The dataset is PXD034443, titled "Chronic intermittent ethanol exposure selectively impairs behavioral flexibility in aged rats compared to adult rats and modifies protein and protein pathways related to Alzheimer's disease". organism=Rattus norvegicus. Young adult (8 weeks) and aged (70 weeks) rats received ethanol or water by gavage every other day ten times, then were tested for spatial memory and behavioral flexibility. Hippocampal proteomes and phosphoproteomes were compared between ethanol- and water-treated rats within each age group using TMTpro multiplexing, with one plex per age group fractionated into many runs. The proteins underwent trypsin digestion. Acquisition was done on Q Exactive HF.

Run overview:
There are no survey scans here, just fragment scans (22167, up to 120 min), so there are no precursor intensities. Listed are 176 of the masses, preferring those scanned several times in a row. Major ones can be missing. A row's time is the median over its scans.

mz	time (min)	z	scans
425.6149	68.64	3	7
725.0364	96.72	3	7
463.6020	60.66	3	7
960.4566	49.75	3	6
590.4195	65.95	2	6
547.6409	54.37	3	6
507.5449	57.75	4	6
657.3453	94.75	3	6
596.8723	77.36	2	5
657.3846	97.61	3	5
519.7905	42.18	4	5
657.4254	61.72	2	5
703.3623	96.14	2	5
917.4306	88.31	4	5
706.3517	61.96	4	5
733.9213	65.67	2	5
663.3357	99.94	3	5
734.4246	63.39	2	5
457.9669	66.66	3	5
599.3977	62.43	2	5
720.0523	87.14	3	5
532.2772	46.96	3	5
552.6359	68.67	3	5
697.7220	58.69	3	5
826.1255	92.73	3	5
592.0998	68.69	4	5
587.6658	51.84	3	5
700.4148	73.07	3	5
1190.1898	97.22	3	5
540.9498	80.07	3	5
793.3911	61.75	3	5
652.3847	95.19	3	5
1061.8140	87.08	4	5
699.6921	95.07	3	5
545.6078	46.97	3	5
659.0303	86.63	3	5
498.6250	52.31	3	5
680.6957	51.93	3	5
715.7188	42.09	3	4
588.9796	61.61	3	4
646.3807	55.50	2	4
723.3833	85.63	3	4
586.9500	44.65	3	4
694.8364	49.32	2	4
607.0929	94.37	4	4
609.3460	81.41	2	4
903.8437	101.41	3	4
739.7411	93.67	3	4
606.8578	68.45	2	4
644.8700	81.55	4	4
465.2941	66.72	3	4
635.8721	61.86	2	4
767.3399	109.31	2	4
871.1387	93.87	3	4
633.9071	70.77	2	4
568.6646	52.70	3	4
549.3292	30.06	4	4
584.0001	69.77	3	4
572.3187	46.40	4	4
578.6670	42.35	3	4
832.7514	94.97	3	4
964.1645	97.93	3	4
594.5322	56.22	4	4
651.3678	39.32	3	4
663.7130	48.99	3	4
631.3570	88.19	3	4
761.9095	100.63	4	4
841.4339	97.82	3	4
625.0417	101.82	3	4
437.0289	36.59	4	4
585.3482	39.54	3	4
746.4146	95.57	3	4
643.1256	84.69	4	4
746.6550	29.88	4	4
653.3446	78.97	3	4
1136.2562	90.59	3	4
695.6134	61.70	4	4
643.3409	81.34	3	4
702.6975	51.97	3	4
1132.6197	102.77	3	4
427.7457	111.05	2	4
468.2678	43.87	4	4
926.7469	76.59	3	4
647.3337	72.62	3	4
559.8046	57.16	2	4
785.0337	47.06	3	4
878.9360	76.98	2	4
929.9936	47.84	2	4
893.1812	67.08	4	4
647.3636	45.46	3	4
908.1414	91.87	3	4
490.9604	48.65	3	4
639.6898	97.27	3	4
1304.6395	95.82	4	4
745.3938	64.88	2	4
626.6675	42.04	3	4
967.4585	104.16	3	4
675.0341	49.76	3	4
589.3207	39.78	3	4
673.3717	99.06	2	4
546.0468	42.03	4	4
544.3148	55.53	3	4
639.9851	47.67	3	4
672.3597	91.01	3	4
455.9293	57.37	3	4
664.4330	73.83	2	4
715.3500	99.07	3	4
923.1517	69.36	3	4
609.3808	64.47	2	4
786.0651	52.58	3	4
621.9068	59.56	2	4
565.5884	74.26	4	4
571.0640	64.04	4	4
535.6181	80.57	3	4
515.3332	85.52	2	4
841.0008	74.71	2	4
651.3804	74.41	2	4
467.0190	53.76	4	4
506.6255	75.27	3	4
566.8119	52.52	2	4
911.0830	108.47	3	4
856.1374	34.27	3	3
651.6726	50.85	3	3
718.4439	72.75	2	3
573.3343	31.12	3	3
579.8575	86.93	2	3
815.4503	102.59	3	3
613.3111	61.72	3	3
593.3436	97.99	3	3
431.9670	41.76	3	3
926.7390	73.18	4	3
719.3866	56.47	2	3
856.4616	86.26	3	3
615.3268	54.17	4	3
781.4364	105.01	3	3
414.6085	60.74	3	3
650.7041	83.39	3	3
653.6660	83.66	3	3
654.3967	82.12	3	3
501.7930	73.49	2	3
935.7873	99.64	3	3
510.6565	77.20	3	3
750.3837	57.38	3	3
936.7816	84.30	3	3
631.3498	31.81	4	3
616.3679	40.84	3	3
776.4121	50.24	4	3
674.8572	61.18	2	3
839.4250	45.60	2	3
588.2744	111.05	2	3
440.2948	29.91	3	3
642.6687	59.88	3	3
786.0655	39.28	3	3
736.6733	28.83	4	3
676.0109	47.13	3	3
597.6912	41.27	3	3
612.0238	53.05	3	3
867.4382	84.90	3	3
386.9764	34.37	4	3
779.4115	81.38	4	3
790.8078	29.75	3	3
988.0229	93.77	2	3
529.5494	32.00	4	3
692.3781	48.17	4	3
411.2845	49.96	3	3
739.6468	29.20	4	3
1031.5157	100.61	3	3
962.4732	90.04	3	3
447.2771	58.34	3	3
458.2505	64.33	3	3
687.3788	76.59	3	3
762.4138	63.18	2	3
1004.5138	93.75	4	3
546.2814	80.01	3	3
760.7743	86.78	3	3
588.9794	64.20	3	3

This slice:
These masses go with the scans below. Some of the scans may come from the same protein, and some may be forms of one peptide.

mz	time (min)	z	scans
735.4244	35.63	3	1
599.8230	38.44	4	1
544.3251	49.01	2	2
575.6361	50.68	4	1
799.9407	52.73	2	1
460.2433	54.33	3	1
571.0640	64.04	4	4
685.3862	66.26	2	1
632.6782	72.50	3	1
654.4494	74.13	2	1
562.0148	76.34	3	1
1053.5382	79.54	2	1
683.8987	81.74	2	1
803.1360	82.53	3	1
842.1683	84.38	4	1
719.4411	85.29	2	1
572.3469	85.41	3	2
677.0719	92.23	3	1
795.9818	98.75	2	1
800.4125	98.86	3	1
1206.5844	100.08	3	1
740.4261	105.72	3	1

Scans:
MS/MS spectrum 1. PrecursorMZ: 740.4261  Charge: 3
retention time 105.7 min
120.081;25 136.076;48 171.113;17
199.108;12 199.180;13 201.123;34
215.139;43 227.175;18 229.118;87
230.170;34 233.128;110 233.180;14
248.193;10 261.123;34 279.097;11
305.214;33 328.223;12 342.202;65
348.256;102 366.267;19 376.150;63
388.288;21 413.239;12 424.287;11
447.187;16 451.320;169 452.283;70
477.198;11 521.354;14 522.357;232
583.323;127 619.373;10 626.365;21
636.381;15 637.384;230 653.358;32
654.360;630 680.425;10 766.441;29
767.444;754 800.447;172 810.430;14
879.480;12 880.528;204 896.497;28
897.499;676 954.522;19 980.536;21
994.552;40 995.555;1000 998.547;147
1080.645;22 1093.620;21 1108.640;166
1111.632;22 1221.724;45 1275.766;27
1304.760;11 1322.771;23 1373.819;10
Assigned peaks: y(1) +K(tmtpro) (451.320); y(2) +A (522.357); y(3) +D (637.384); y(4) +Y (800.447); y(5) +P (897.499); y(6) +T (998.547); y(7) +L (1111.632); b(1) +(tmtpro)-F (452.283); b(2) +M (583.323); b(3) +A (654.360); b(4) +I (767.444); b(5) +I (880.528); b(6) +D (995.555); b(7) +I (1108.640); b(8) +L (1221.724); b(9) +T (1322.771); y(3)-H2O (619.373); y(5)-H2O (879.480); y(6)-H2O (980.536); y(7)-H2O (1093.620); b(9)-H2O (1304.760); a(1) (424.287); a(3) (626.365); a(7) (1080.645); internal TP-CO (171.113); internal TP (199.108); internal II-CO (199.180); internal ID-CO (201.123); internal LT (215.139); internal II (227.175); internal ID (229.118); internal PY-CO (233.128); internal PY (261.123); internal YD (279.097); internal ILT (328.223); internal IID (342.202); internal PYD (376.150); internal AIID (413.239); internal PYDA (447.187); internal TPYD (477.198); Imm-F (120.081); Imm-Y (136.076); whole tag (305.214)
Leading candidate: (tmtpro)-FMAIIDILTPYDAK(tmtpro)
Estimated probability: 0.99

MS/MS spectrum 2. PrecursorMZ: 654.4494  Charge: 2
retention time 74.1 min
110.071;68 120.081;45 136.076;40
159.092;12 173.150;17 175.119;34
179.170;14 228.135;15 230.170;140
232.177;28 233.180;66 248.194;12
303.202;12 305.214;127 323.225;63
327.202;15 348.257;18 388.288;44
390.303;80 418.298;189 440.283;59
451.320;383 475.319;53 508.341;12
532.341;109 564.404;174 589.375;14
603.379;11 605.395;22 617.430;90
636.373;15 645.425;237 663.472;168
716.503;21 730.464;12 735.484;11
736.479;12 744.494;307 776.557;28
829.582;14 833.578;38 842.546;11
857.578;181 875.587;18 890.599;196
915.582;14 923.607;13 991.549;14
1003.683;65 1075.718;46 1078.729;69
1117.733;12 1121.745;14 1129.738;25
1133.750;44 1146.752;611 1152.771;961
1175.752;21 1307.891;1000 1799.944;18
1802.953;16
Assigned peaks: y(1) +K(tmtpro) (451.320); y(2) +L (564.404); y(3) +V (663.472); y(4) +I (776.557); y(5) +G (833.578); y(6) +G (890.599); b(1) +(tmtpro)-L (418.298); b(2) +G (475.319); b(3) +G (532.341); b(4) +I (645.425); b(5) +V (744.494); b(6) +L (857.578); a(1) (390.303); a(4) (617.430); a(5) (716.503); a(6) (829.582); prec (1307.891); internal GGI (228.135); internal GGIV (327.202); whole tag (305.214)
Leading candidate: (tmtpro)-LGGIVLK(tmtpro)
Estimated probability: 0.99

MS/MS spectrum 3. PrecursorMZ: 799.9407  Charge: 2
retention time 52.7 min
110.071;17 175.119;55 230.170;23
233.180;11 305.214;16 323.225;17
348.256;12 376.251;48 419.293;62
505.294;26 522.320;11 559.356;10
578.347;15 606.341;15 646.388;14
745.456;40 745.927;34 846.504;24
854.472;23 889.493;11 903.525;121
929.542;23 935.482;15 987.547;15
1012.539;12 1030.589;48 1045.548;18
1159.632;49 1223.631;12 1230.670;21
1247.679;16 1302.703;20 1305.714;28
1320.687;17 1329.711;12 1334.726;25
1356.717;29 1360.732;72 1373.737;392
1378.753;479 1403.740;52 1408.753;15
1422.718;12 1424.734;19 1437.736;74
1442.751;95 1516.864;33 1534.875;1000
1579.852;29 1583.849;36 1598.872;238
Assigned peaks: y(1) +R (175.119); y(5) (559.356); y(6) +S (646.388); y(7) +V (745.456); y(8) +T (846.504); y(11) +ETM(ox) (1223.631); b(1) +(tmtpro)-A (376.251); b(2) +E (505.294); b(3) +T (606.341); y(9)-CH4SO (929.542); y(10)-CH4SO (1030.589); y(11)-CH4SO (1159.632); b(6)-CH4SO (889.493); b(6)-H2O (935.482); b(10)-CH4SO (1247.679); a(1) (348.256); a(3) (578.347); prec (1598.872); whole tag (305.214)
Leading candidate: (tmtpro)-AETM(ox)TVSSLAIR
Estimated probability: 0.90

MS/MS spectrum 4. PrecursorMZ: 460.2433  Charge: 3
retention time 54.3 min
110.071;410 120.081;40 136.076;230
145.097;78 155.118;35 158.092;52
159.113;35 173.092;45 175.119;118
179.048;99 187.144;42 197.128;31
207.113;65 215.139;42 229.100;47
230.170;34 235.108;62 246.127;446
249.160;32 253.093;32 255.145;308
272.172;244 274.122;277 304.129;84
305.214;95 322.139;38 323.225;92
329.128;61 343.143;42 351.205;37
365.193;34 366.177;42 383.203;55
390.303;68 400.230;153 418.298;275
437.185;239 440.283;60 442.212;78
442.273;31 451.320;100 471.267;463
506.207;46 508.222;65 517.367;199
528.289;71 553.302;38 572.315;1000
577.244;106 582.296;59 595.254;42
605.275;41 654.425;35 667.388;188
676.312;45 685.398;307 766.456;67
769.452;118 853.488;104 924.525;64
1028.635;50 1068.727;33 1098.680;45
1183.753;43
Assigned peaks: y(1) +R (175.119); y(2) +P (272.172); y(3) +Q (400.230); y(4) +A (471.267); y(5) +T (572.315); y(6) +L (685.398); y(10)^2 (553.302); b(2) +C(cam)L (274.122); b(3) +Y (437.185); b(4) +A (508.222); b(5) +S (595.254); y(1)-NH3 (158.092); y(2)-NH3 (255.145); y(3)-NH3 (383.203); y(6)-H2O (667.388); y(7)-H2O (766.456); y(8)-H2O (853.488); y(9)-H2O (924.525); b(5)-H2O (577.244); b(6)-H2O (676.312); a(2) (246.127); internal TA-CO (145.097); internal TA (173.092); internal LT-CO (187.144); internal LT-H2O (197.128); internal YA-CO (207.113); internal LT (215.139); internal YA (235.108); internal YAS-H2O (304.129); internal YAS (322.139); Imm-Y (136.076)
Leading candidate: C(cam)LYASVLTAQPR
Estimated probability: 0.99

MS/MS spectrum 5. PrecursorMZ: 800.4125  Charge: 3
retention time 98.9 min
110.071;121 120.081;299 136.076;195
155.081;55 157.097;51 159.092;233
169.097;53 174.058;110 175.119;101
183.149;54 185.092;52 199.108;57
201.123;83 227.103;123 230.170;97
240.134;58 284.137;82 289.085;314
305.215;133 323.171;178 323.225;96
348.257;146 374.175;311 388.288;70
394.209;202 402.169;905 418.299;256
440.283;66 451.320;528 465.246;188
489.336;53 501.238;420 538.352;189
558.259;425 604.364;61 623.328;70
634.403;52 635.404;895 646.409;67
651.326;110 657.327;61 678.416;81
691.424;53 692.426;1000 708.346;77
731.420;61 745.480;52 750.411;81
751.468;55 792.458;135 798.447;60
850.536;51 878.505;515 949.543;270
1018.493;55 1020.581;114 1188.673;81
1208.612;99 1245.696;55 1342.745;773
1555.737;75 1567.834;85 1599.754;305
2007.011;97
Assigned peaks: y(1) +K(tmtpro) (451.320); y(2) +S (538.352); y(3) +P (635.404); y(4) +G (692.426); y(5) +W (878.505); y(6) +A (949.543); y(7) +A (1020.581); y(9) +PA (1188.673); y(10) +G (1245.696); y(11) +P (1342.745); b(1) +(ac)-M (174.058); b(2) +D (289.085); b(3) +L (402.169); b(4) +V (501.238); b(5) +G (558.259); b(6) +V (657.327); a(3) (374.175); internal PG (155.081); internal VG (157.097); internal PA (169.097); internal SP (185.092); internal PE-CO (199.108); internal PE (227.103); internal PAA (240.134); internal PGPA (323.171); internal PGPAA (394.209); internal PGPAAA (465.246); Imm-W (159.092); whole tag (305.215)
Leading candidate: (ac)-MDLVGVSSPEPGPAAAWGPSK(tmtpro)
Estimated probability: 0.99

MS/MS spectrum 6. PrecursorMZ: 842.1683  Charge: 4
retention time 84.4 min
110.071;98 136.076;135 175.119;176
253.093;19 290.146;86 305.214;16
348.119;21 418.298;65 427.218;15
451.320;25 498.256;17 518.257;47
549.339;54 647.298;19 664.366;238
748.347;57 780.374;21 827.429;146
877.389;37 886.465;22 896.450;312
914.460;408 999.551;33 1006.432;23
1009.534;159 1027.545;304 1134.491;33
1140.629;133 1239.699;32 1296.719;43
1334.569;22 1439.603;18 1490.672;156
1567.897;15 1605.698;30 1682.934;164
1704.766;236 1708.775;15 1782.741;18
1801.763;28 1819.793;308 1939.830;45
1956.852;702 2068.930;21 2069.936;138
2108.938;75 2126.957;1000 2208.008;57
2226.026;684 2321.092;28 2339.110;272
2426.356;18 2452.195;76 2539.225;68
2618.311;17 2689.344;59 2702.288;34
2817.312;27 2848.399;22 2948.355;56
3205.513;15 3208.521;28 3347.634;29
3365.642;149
Assigned peaks: y(1) +R (175.119); y(2) +D (290.146); y(4) +VE (518.257); y(5) +E (647.298); y(6) +T (748.347); y(7) +E (877.389); y(8) +E (1006.432); y(9) +Q (1134.491); y(11) +AE (1334.569); y(12) +R (1490.672); y(13) +D (1605.698); y(14) +V (1704.766); y(15) +D (1819.793); y(16) +H (1956.852); y(17) +I (2069.936); y(18) +G (2126.957); y(19) +V (2226.026); y(20) +L (2339.110); y(20)^3 (780.374); y(21) +L (2452.195); y(22) +S (2539.225); y(23) +Y (2702.288); y(24) +D (2817.312); y(25) +M (2948.355); b(1) +(tmtpro)-I (418.298); b(2) +M (549.339); b(3) +D (664.366); b(4) +Y (827.429); b(5) +S (914.460); b(6) +L (1027.545); b(7) +L (1140.629); b(8) +V (1239.699); b(9) +G (1296.719); b(20) (2618.311); b(22) +TE (2848.399); y(16)-NH3 (1939.830); y(18)-H2O (2108.938); y(19)-H2O (2208.008); y(20)-H2O (2321.092); b(5)-H2O (896.450); b(6)-H2O (1009.534); a(5) (886.465); a(6) (999.551); prec (3365.642); internal HD (253.093); Imm-H (110.071); Imm-Y (136.076); whole tag (305.214)
Leading candidate: (tmtpro)-IMDYSLLVGIHDVDRAEQEETEVEDR
Estimated probability: 0.99

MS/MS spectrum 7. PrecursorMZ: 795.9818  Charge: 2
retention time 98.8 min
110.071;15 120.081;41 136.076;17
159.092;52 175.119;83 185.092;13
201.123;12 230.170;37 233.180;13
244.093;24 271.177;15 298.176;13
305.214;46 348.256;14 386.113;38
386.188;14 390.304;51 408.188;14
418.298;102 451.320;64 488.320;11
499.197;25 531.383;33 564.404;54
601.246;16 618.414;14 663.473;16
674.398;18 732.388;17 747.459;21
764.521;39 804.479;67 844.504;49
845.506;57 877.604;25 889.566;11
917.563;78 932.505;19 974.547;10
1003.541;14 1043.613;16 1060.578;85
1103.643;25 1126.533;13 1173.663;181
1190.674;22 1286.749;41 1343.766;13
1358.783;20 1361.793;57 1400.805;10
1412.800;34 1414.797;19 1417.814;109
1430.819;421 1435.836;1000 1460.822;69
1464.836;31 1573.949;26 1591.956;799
Assigned peaks: y(1) +R (175.119); y(4) +SLI (488.320); y(5) +W (674.398); y(7) +GI (844.504); y(9) +SE (1060.578); y(10) +I (1173.663); b(1) +(tmtpro)-I (418.298); b(2) +I (531.383); b(3) +S (618.414); b(4) +E (747.459); b(5) +G (804.479); b(6) +I (917.563); b(7) +W (1103.643); b(8) +S (1190.674); y(2)-NH3 (271.177); a(1) (390.304); a(6) (889.566); Imm-W (159.092); whole tag (305.214)
Leading candidate: (tmtpro)-IISEGIWSLIR
Estimated probability: 0.99

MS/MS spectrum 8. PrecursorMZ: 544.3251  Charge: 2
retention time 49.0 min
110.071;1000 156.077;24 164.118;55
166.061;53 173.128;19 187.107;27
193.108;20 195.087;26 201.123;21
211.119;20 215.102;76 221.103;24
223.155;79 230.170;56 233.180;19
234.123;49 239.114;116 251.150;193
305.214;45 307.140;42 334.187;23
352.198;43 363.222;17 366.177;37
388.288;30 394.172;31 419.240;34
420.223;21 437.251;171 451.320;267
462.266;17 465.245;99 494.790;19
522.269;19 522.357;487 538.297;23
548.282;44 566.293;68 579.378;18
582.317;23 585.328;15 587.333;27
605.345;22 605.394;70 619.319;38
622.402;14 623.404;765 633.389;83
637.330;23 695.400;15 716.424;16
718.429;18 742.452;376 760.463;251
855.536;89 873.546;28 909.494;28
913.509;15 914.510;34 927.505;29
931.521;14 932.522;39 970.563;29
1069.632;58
Assigned peaks: y(1) +K(tmtpro) (451.320); y(2) +A (522.357); y(3) +T (623.404); y(4) +H (760.463); y(6)^2 +LD (494.790); b(4) (465.245); b(5) +T (566.293); b(6) +A (637.330); y(3)-H2O (605.394); y(4)-H2O (742.452); y(6)-H2O (970.563); b(5)-H2O (548.282); b(6)-H2O (619.319); a(4) (437.251); a(5) (538.297); internal HT-CO (211.119); internal HT-H2O (221.103); internal HT (239.114); internal LDH (366.177); Imm-H (110.071); whole tag (305.214)
Leading candidate: VLDHTAK(tmtpro)
Estimated probability: 0.70
Lower-ranked matches: VDLHTAK(tmtpro) [0.30]

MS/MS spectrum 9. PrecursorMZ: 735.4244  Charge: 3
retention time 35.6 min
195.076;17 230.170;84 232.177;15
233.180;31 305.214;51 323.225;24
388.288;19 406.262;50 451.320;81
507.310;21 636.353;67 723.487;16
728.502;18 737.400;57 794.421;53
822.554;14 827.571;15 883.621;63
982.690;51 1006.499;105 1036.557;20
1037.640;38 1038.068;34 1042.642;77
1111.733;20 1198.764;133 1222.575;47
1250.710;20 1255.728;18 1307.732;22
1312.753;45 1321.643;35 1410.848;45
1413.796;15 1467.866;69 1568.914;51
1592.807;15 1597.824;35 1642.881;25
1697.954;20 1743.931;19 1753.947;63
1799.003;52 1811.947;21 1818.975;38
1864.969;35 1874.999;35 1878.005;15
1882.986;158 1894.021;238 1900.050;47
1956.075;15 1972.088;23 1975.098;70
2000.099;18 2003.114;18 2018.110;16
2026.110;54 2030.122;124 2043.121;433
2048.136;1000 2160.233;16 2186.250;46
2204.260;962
Assigned peaks: y(1) +K(tmtpro) (451.320); y(2) +K(tmtpro) (883.621); y(3) +V (982.690); y(4) +E (1111.733); y(5) +S (1198.764); y(7) +PD (1410.848); y(8) +G (1467.866); y(9) +T (1568.914); y(10) +E (1697.954); y(11) +T (1799.003); b(1) +(tmtpro)-T (406.262); b(2) +T (507.310); b(3) +E (636.353); b(4) +T (737.400); b(5) +G (794.421); b(7) +PD (1006.499); b(9) +SE (1222.575); b(10) +V (1321.643); b(11) +K(tmtpro) (1753.947); prec (2204.260); whole tag (305.214)
Leading candidate: (tmtpro)-TTETGPDSEVK(tmtpro)K(tmtpro)
Estimated probability: 0.99

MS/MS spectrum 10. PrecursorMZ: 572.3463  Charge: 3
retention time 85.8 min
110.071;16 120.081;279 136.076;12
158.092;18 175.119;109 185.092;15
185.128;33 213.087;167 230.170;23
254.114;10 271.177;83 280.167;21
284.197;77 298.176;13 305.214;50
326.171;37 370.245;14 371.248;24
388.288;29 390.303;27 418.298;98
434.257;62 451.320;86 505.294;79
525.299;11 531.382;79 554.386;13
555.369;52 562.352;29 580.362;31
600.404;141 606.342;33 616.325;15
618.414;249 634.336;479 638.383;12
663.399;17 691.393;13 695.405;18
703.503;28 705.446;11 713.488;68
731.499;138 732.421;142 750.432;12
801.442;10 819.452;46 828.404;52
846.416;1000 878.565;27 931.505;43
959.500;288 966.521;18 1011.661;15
Assigned peaks: y(1) +K(tmtpro) (451.320); y(2) +E (580.362); y(3) +T(-h2o) (663.399); y(4) +S (750.432); b(1) +(tmtpro)-I (418.298); b(2) +I (531.382); b(3) +S (618.414); b(4) +I (731.499); b(5) +F (878.565); y(2)-H2O (562.352); y(4)-H2O (732.421); y(5)-H2O (819.452); y(6)-H2O (966.521); b(3)-H2O (600.404); b(4)-H2O (713.488); a(1) (390.303); a(4) (703.503); Imm-F (120.081); whole tag (305.214)
Leading candidate: (tmtpro)-IISIFSST(-h2o)EK(tmtpro)
Estimated probability: 0.70
Lower-ranked matches: (tmtpro)-IISIFSS(-h2o)TEK(tmtpro) [0.15]

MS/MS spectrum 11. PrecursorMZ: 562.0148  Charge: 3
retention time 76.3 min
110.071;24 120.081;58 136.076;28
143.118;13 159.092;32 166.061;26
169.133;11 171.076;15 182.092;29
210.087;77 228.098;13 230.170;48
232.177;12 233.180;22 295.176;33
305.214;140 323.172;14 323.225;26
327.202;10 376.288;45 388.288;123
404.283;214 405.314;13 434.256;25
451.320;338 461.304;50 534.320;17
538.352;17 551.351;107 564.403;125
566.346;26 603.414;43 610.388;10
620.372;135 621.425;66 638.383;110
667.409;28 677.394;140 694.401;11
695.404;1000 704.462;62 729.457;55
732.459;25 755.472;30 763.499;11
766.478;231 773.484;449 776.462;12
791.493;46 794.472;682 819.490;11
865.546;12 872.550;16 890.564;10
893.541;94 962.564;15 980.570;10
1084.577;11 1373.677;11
Assigned peaks: y(1) +K(tmtpro) (451.320); y(2) +L (564.403); y(3) +G (621.425); y(4) +T(-h2o) (704.462); y(5) +S (791.493); y(6) +V (890.564); b(1) +(tmtpro)-V (404.283); b(2) +F (551.351); b(3) +S (638.383); b(4) +G (695.404); b(5) +V (794.472); b(6) +V (893.541); b(7) +S (980.570); y(3)-H2O (603.414); y(5)-H2O (773.484); y(6)-H2O (872.550); b(3)-H2O (620.372); b(4)-H2O (677.394); b(5)-H2O (776.462); b(7)-H2O (962.564); a(1) (376.288); a(3) (610.388); a(4) (667.409); a(5) (766.478); a(6) (865.546); internal ST(-h2o) (171.076); internal ST(-h2o)G-H2O (210.087); internal ST(-h2o)G (228.098); Imm-F (120.081); whole tag (305.214)
Leading candidate: (tmtpro)-VFSGVVST(-h2o)GLK(tmtpro)
Estimated probability: 0.90

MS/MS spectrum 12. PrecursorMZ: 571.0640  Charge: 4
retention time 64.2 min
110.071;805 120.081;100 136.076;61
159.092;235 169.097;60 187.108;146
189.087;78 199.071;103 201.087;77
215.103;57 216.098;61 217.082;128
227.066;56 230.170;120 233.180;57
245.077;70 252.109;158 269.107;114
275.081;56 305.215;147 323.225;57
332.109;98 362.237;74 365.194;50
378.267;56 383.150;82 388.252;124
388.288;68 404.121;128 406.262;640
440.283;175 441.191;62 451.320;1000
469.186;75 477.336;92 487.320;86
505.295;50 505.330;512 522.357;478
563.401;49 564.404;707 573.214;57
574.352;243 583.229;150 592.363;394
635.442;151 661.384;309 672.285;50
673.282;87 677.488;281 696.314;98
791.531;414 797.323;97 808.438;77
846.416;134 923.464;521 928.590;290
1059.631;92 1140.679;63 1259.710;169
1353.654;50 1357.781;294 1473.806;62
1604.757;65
Assigned peaks: y(1) +K(tmtpro) (451.320); y(2) +L (564.404); y(3) +I (677.488); y(4) +N (791.531); y(5) +H (928.590); y(6) +M (1059.631); y(8) +AE (1259.710); y(10) +DV (1473.806); b(1) +(tmtpro)-T (406.262); b(2) +V (505.330); b(3) +S (592.363); b(5) +SE (808.438); b(6) +D (923.464); b(10) (1353.654); b(12) +HN (1604.757); b(2)-H2O (487.320); b(3)-H2O (574.352); b(4)-H2O (661.384); a(1) (378.267); a(2) (477.336); internal VS-H2O (169.097); internal VS (187.108); internal SE-CO (189.087); internal SE-H2O (199.071); internal AE (201.087); internal DV (215.103); internal SE (217.082); internal ED-H2O (227.066); internal ED (245.077); internal HN (252.109); internal MH (269.107); internal SED (332.109); internal HNI (365.194); internal MHN (383.150); internal AEMH (469.186); Imm-H (110.071); whole tag (305.215)
Leading candidate: (tmtpro)-TVSSEDVAEMHNILK(tmtpro)
Estimated probability: 0.99

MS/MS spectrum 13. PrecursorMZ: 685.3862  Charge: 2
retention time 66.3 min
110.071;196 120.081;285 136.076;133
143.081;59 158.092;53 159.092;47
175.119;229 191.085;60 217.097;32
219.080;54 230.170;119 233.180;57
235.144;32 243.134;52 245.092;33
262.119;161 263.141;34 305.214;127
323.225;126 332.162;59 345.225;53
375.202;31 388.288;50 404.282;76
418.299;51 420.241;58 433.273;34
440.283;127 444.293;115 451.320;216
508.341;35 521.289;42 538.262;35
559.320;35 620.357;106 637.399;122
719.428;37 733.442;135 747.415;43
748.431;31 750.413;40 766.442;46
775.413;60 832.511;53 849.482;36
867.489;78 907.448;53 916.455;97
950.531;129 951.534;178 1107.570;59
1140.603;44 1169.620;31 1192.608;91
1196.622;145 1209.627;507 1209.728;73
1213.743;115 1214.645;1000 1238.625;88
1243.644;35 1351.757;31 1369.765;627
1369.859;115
Assigned peaks: y(1) +R (175.119); y(4) +SFE (538.262); y(6) +LV (750.413); y(7) +V (849.482); y(8) +T (950.531); b(1) +(tmtpro)-D (420.241); b(2) +T (521.289); b(3) +V (620.357); b(4) +L (733.442); b(5) +V (832.511); y(1)-NH3 (158.092); prec (1369.765); Imm-F (120.081); whole tag (305.214)
Leading candidate: (tmtpro)-DTVLVSFER
Estimated probability: 0.99

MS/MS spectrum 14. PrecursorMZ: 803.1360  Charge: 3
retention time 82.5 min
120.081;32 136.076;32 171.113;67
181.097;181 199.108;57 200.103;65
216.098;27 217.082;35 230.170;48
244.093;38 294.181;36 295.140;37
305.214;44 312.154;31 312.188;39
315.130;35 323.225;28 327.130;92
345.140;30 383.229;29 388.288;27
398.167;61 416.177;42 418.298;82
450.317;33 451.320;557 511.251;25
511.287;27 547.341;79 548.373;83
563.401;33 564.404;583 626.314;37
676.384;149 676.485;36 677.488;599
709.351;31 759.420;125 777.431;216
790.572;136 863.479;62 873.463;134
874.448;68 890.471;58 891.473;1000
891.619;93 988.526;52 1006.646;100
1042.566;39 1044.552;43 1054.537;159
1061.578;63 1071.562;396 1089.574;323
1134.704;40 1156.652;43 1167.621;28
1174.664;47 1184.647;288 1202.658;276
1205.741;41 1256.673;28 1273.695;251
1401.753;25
Assigned peaks: y(1) +K(tmtpro) (451.320); y(2) +I (564.404); y(3) +I (677.488); y(4) +I (790.572); y(5) +T (891.619); y(6) +D (1006.646); y(7) +Q (1134.704); y(8) +A (1205.741); b(1) +(tmtpro)-I (418.298); b(2) +E (547.341); b(3) +E (676.384); b(4) +T (777.431); b(5) +N (891.473); b(6) +P (988.526); b(7) +T (1089.574); b(8) +L (1202.658); b(9) +A (1273.695); b(10) +Q (1401.753); b(4)-H2O (759.420); b(5)-H2O (873.463); b(5)-NH3 (874.448); b(7)-H2O (1071.562); b(8)-H2O (1184.647); b(9)-NH3 (1256.673); a(5) (863.479); a(7) (1061.578); a(8) (1174.664); internal PT-CO (171.113); internal PT-H2O (181.097); internal PT (199.108); internal AQ (200.103); internal TN (216.098); internal DT (217.082); internal QD (244.093); internal AQD (315.130); internal ETN-H2O (327.130); internal ETN (345.140); internal PTLA (383.229); internal AQDT (416.177); internal PTLAQ (511.287); internal PTLAQD (626.314); whole tag (305.214)
Leading candidate: (tmtpro)-IEETNPTLAQDTIIIK(tmtpro)
Estimated probability: 0.99

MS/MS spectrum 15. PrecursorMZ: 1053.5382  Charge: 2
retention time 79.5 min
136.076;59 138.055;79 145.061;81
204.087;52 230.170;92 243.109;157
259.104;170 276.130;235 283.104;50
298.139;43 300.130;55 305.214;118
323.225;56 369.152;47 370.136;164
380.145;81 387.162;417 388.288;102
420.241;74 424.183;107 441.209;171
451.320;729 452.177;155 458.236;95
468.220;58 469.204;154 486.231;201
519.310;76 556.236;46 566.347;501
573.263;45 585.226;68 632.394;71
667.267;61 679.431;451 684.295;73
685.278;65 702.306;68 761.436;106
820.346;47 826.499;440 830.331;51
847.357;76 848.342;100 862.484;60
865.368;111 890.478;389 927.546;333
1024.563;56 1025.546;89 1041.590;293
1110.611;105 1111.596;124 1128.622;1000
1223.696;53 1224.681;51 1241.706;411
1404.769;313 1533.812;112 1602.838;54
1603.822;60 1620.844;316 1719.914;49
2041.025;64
Assigned peaks: y(1) +K(tmtpro) (451.320); y(2) +D (566.347); y(3) +L (679.431); y(4) +F (826.499); y(5) +T (927.546); y(6) +N (1041.590); y(7) +S (1128.622); y(8) +I (1241.706); y(9) +Y (1404.769); y(10) +E (1533.812); y(11) +S (1620.844); y(12) +V (1719.914); b(2) +SG (145.061); b(3) +N (259.104); b(4) +Q (387.162); b(5) +V (486.231); b(6) +S (573.263); b(7) +E (702.306); b(8) +Y (865.368); y(6)-NH3 (1024.563); y(7)-H2O (1110.611); y(7)-NH3 (1111.596); y(8)-H2O (1223.696); y(8)-NH3 (1224.681); y(11)-H2O (1602.838); y(11)-NH3 (1603.822); b(4)-H2O (369.152); b(4)-NH3 (370.136); b(5)-H2O (468.220); b(5)-NH3 (469.204); b(6)-NH3 (556.236); b(7)-H2O (684.295); b(7)-NH3 (685.278); b(8)-H2O (847.357); b(8)-NH3 (848.342); a(5) (458.236); internal NQ (243.109); internal GNQ (300.130); internal SEY (380.145); Imm-Y (136.076); whole tag (305.214)
Leading candidate: SGNQVSEYISNTFLDK(tmtpro)
Estimated probability: 0.99

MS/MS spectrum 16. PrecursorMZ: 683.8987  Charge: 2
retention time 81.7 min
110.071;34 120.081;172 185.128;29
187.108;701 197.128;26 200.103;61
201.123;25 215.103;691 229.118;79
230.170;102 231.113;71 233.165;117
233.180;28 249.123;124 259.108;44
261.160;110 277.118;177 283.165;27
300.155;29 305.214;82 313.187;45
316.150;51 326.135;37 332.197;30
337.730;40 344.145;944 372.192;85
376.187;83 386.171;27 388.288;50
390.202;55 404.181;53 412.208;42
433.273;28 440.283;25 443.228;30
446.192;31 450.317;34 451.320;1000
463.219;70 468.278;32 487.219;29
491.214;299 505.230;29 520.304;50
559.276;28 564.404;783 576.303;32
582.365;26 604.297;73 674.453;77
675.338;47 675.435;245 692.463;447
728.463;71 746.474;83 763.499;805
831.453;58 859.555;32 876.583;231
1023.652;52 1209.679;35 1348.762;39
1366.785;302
Assigned peaks: y(1) +K(tmtpro) (451.320); y(2) +L (564.404); y(3) +Q (692.463); y(4) +A (763.499); y(5) +L (876.583); y(6) +F (1023.652); b(2) +DV (215.103); b(3) +E (344.145); b(4) +F (491.214); b(5) +L (604.297); b(6) +A (675.338); y(3)-H2O (674.453); y(3)-NH3 (675.435); y(4)-NH3 (746.474); y(5)-NH3 (859.555); b(3)-H2O (326.135); a(2) (187.108); a(3) (316.150); a(4) (463.219); a(5) (576.303); prec (1366.785); internal LA (185.128); internal AQ (200.103); internal VE-CO (201.123); internal VE (229.118); internal FL-CO (233.165); internal EF-CO (249.123); internal EF-H2O (259.108); internal FL (261.160); internal EF (277.118); internal LAQ (313.187); internal FLA (332.197); internal EFL-H2O (372.192); internal VEF (376.187); internal EFL (390.202); Imm-F (120.081); whole tag (305.214)
Leading candidate: DVEFLAQLK(tmtpro)
Estimated probability: 0.99

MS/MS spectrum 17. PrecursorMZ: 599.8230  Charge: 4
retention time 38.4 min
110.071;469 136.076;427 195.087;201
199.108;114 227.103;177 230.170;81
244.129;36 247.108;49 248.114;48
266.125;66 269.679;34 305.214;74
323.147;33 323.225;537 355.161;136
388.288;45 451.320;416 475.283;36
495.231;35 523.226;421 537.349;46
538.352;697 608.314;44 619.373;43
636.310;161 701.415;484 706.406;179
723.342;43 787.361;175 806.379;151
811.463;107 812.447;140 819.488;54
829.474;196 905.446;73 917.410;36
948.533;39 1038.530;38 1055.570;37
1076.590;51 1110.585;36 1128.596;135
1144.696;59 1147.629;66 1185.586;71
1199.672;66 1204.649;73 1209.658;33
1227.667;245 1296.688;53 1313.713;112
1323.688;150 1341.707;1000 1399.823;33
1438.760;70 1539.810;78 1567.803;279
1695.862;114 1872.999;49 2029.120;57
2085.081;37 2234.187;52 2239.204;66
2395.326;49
Assigned peaks: y(1) +K(tmtpro) (451.320); y(2) +S (538.352); y(2)^2 (269.679); y(3) +Y (701.415); y(4) +Q (829.474); y(6) +PE (1055.570); b(9) (1128.596); b(10) +V (1227.667); b(11) +N (1341.707); b(12) +P (1438.760); b(13) +E (1567.803); b(14) +Q (1695.862); y(4)-H2O (811.463); y(4)-NH3 (812.447); b(9)-H2O (1110.585); b(10)-H2O (1209.658); b(11)-H2O (1323.688); a(10) (1199.672); a(11) (1313.713); a(13) (1539.810); internal PE-CO (199.108); internal PE (227.103); internal PEQ (355.161); Imm-H (110.071); Imm-Y (136.076); whole tag (305.214)
Leading candidate: (tmtpro)-HGAGAEISTVNPEQYSK(tmtpro)
Estimated probability: 0.99

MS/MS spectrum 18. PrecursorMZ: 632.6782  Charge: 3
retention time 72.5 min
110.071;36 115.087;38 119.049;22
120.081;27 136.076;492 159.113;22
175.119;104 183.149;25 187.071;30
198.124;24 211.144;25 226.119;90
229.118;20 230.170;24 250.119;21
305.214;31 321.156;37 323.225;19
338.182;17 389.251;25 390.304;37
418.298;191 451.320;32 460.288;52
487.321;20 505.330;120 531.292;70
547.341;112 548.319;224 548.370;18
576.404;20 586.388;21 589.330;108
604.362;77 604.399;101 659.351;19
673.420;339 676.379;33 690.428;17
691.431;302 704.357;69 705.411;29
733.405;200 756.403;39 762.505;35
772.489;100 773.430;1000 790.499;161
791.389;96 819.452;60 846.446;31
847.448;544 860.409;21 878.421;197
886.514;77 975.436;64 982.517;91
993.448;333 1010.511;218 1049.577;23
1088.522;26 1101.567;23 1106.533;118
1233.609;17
Assigned peaks: y(1) +R (175.119); y(3) +TI (389.251); y(4) +A (460.288); y(5) +E (589.330); y(6) +D (704.357); y(7) +S (791.389); y(8) +S (878.421); y(9) +D (993.448); y(10) +I (1106.533); b(1) +(tmtpro)-L (418.298); b(2) +S (505.330); b(3) +V (604.399); b(4) +S (691.431); b(5) +V (790.499); y(8)-H2O (860.409); y(9)-H2O (975.436); y(10)-H2O (1088.522); b(2)-H2O (487.321); b(3)-H2O (586.388); b(4)-H2O (673.420); b(5)-H2O (772.489); a(1) (390.304); a(3) (576.404); a(5) (762.505); whole tag (305.214)
Leading candidate: (tmtpro)-LSVSVIDSSDEATIR
Estimated probability: 0.99

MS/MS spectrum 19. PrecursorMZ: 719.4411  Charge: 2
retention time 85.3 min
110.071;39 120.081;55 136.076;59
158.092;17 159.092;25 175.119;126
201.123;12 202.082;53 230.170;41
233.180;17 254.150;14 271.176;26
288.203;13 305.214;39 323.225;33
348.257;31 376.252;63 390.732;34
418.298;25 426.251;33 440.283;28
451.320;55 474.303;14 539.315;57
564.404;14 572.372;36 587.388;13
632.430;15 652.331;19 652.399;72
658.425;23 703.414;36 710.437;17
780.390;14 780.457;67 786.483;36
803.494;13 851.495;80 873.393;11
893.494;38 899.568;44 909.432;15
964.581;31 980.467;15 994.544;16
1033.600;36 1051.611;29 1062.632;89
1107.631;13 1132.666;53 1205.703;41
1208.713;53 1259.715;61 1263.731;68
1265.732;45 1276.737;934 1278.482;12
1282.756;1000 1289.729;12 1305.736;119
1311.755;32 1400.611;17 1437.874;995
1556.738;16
Assigned peaks: y(1) +R (175.119); y(2) +L (288.203); y(4) +SV (474.303); y(5) +L (587.388); y(6) +A (658.425); y(7) +Q (786.483); y(8) +L (899.568); y(9) +Y (1062.632); b(1) +(tmtpro)-A (376.252); b(2) +Y (539.315); b(3) +L (652.399); b(4) +Q (780.457); b(5) +A (851.495); b(6) +L (964.581); b(7) +S (1051.611); y(1)-NH3 (158.092); y(2)-NH3 (271.176); b(7)-H2O (1033.600); b(8)-H2O (1132.666); a(1) (348.257); prec-H2O^2 (710.437); prec (1437.874); Imm-Y (136.076); whole tag (305.214)
Leading candidate: (tmtpro)-AYLQALSVLR
Estimated probability: 0.99

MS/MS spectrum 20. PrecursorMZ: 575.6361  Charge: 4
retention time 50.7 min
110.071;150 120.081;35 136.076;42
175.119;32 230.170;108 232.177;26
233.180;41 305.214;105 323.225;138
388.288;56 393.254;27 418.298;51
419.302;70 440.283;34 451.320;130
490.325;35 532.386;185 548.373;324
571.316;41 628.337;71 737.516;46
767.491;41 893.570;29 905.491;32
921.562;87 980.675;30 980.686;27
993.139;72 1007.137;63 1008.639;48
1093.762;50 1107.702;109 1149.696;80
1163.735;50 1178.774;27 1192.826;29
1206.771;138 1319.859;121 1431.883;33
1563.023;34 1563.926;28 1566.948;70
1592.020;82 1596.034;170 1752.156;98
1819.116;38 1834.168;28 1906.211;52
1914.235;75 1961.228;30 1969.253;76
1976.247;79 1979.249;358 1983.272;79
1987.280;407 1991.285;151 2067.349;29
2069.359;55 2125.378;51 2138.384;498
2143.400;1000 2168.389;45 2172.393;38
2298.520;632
Assigned peaks: y(1) +K(tmtpro) (451.320); y(2) +P (548.373); y(3) +K(tmtpro) (980.675); y(4) +I (1093.762); y(5) +V (1192.826); y(8) +LEQ (1563.023); b(1) +(tmtpro)-K(tmtpro) (737.516); b(3)^2 +LE (490.325); b(4) +Q (1107.702); b(5) +V (1206.771); b(6) +I (1319.859); b(7) +K(tmtpro) (1752.156); a(5) (1178.774); whole tag (305.214)
Leading candidate: (tmtpro)-K(tmtpro)LEQVIK(tmtpro)PK(tmtpro)
Estimated probability: 0.99

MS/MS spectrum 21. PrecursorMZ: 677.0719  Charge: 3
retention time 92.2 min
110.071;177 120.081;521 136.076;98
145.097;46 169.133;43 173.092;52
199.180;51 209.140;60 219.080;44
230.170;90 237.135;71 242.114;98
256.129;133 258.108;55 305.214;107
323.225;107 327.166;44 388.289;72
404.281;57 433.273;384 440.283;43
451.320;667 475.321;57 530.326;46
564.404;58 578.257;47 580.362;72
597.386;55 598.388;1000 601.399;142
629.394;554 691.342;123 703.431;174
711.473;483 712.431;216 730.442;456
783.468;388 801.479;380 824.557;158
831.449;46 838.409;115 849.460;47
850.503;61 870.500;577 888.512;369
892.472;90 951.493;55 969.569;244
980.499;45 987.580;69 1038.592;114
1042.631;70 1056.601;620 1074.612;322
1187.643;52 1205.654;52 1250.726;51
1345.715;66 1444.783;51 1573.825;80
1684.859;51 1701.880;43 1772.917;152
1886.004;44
Assigned peaks: y(1) +K(tmtpro) (451.320); y(2) +F (598.388); y(3) +I (711.473); y(4) +L (824.557); y(6) +SM (1042.631); b(1) +(tmtpro)-Q (433.273); b(2) +P (530.326); b(3) +V (629.394); b(4) +T (730.442); b(5) +A (801.479); b(6) +S (888.512); b(7) +V (987.580); b(8) +S (1074.612); b(9) +M (1205.654); b(4)-H2O (712.431); b(5)-H2O (783.468); b(6)-H2O (870.500); b(7)-H2O (969.569); b(8)-H2O (1056.601); b(9)-H2O (1187.643); a(3) (601.399); internal TA-CO (145.097); internal TA (173.092); internal SM (219.080); Imm-F (120.081); whole tag (305.214)
Leading candidate: (tmtpro)-QPVTASVSMLIFK(tmtpro)
Estimated probability: 0.99

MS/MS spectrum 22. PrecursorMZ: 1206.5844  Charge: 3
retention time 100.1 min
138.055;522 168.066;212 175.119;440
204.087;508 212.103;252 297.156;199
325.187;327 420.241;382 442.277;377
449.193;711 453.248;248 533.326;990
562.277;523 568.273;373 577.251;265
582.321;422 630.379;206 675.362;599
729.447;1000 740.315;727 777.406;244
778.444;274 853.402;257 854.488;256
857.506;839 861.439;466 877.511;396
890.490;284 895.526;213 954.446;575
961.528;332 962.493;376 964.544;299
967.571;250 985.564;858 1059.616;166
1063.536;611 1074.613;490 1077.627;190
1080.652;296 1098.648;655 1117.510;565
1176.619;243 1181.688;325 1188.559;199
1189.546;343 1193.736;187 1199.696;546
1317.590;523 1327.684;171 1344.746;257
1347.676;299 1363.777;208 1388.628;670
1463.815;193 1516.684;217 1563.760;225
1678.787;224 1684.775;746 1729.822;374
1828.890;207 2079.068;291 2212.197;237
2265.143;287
Assigned peaks: y(1) +R (175.119); y(3) +C(cam)N (449.193); y(4) +I (562.277); y(5) +L (675.362); y(6) +W (861.439); y(7) +T (962.493); y(8) +T (1063.536); y(9) +L (1176.619); y(11) +GN (1347.676); y(13) +SE (1563.760); y(14) +D (1678.787); b(1) +(tmtpro)-D (420.241); b(2) +I (533.326); b(3) +P (630.379); b(4) +V (729.447); b(5) +Q (857.506); b(6) +Q (985.564); b(7) +I (1098.648); b(8) +T (1199.696); b(10) +YT (1463.815); b(8)-H2O (1181.688); b(9)-H2O (1344.746); internal PVQ (325.187); internal PVQQ (453.248)
Leading candidate: (tmtpro)-DIPVQQITYTMDTEDSEGNLTTWLIC(cam)NR
Estimated probability: 0.99

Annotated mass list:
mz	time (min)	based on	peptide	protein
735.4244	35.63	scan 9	(tmtpro)-TTETGPDSEVK(tmtpro)K(tmtpro)	Epb41l1
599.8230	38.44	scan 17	(tmtpro)-HGAGAEISTVNPEQYSK(tmtpro)	Pip4k2b (or a close relative)
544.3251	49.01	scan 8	VLDHTAK(tmtpro) (uncertain)	Sacs, if the peptide is right
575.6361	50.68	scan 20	(tmtpro)-K(tmtpro)LEQVIK(tmtpro)PK(tmtpro)	Sacs
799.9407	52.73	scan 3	(tmtpro)-AETM(ox)TVSSLAIR	Epb41l1
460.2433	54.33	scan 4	C(cam)LYASVLTAQPR	Eef2
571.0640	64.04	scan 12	(tmtpro)-TVSSEDVAEMHNILK(tmtpro)	Pip4k2b
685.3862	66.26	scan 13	(tmtpro)-DTVLVSFER	Map4k2
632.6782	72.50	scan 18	(tmtpro)-LSVSVIDSSDEATIR	Sacs
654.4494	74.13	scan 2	(tmtpro)-LGGIVLK(tmtpro)	Sacs
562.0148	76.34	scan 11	(tmtpro)-VFSGVVST(-h2o)GLK(tmtpro)	Eef2
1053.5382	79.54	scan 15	SGNQVSEYISNTFLDK(tmtpro)	Pde4d (or a close relative)
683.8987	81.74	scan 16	DVEFLAQLK(tmtpro)	Pip4k2b (or a close relative)
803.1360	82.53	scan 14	(tmtpro)-IEETNPTLAQDTIIIK(tmtpro)	Sacs
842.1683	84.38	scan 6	(tmtpro)-IMDYSLLVGIHDVDRAEQEETEVEDR	Pip4k2b
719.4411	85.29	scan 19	(tmtpro)-AYLQALSVLR	Sacs
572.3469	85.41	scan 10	(tmtpro)-IISIFSST(-h2o)EK(tmtpro) (site uncertain)	Pak2
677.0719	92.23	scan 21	(tmtpro)-QPVTASVSMLIFK(tmtpro)	Mecr
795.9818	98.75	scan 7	(tmtpro)-IISEGIWSLIR	Sacs
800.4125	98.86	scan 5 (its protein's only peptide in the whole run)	(ac)-MDLVGVSSPEPGPAAAWGPSK(tmtpro)	Riok3 (rests on one peptide)
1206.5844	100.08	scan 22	(tmtpro)-DIPVQQITYTMDTEDSEGNLTTWLIC(cam)NR	Sacs
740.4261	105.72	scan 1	(tmtpro)-FMAIIDILTPYDAK(tmtpro)	Pip4k2b

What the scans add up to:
- Scans 1, 6, 12, 16 and 17: 5 peptides of Phosphatidylinositol 5-phosphate 4-kinase type-2 beta (Pip4k2b, O88377). These scans cover residues 151-165, 267-301, 364-377 and 389-405 of its 416 residues. 2 of the peptides could also come from a close relative.
- Scans 2, 7, 14, 18, 19, 20 and 22: 7 peptides of Sacsin (Sacs, D4A1D3). These scans cover residues 857-863, 972-986, 1710-1725, 1930-1939, 2437-2447, 2806-2833 and 3575-3583 of its 4590 residues. Scan 8 may belong here too.
- Scans 3 and 9: 2 peptides of Band 4.1-like protein 1 (Epb41l1, Q9WTP0). These scans cover residues 2-13 and 696-707 of its 879 residues.
- Scans 4 and 11: 2 peptides of Elongation factor 2 (Eef2, P05197). These scans cover residues 416-426 and 728-739 of its 858 residues.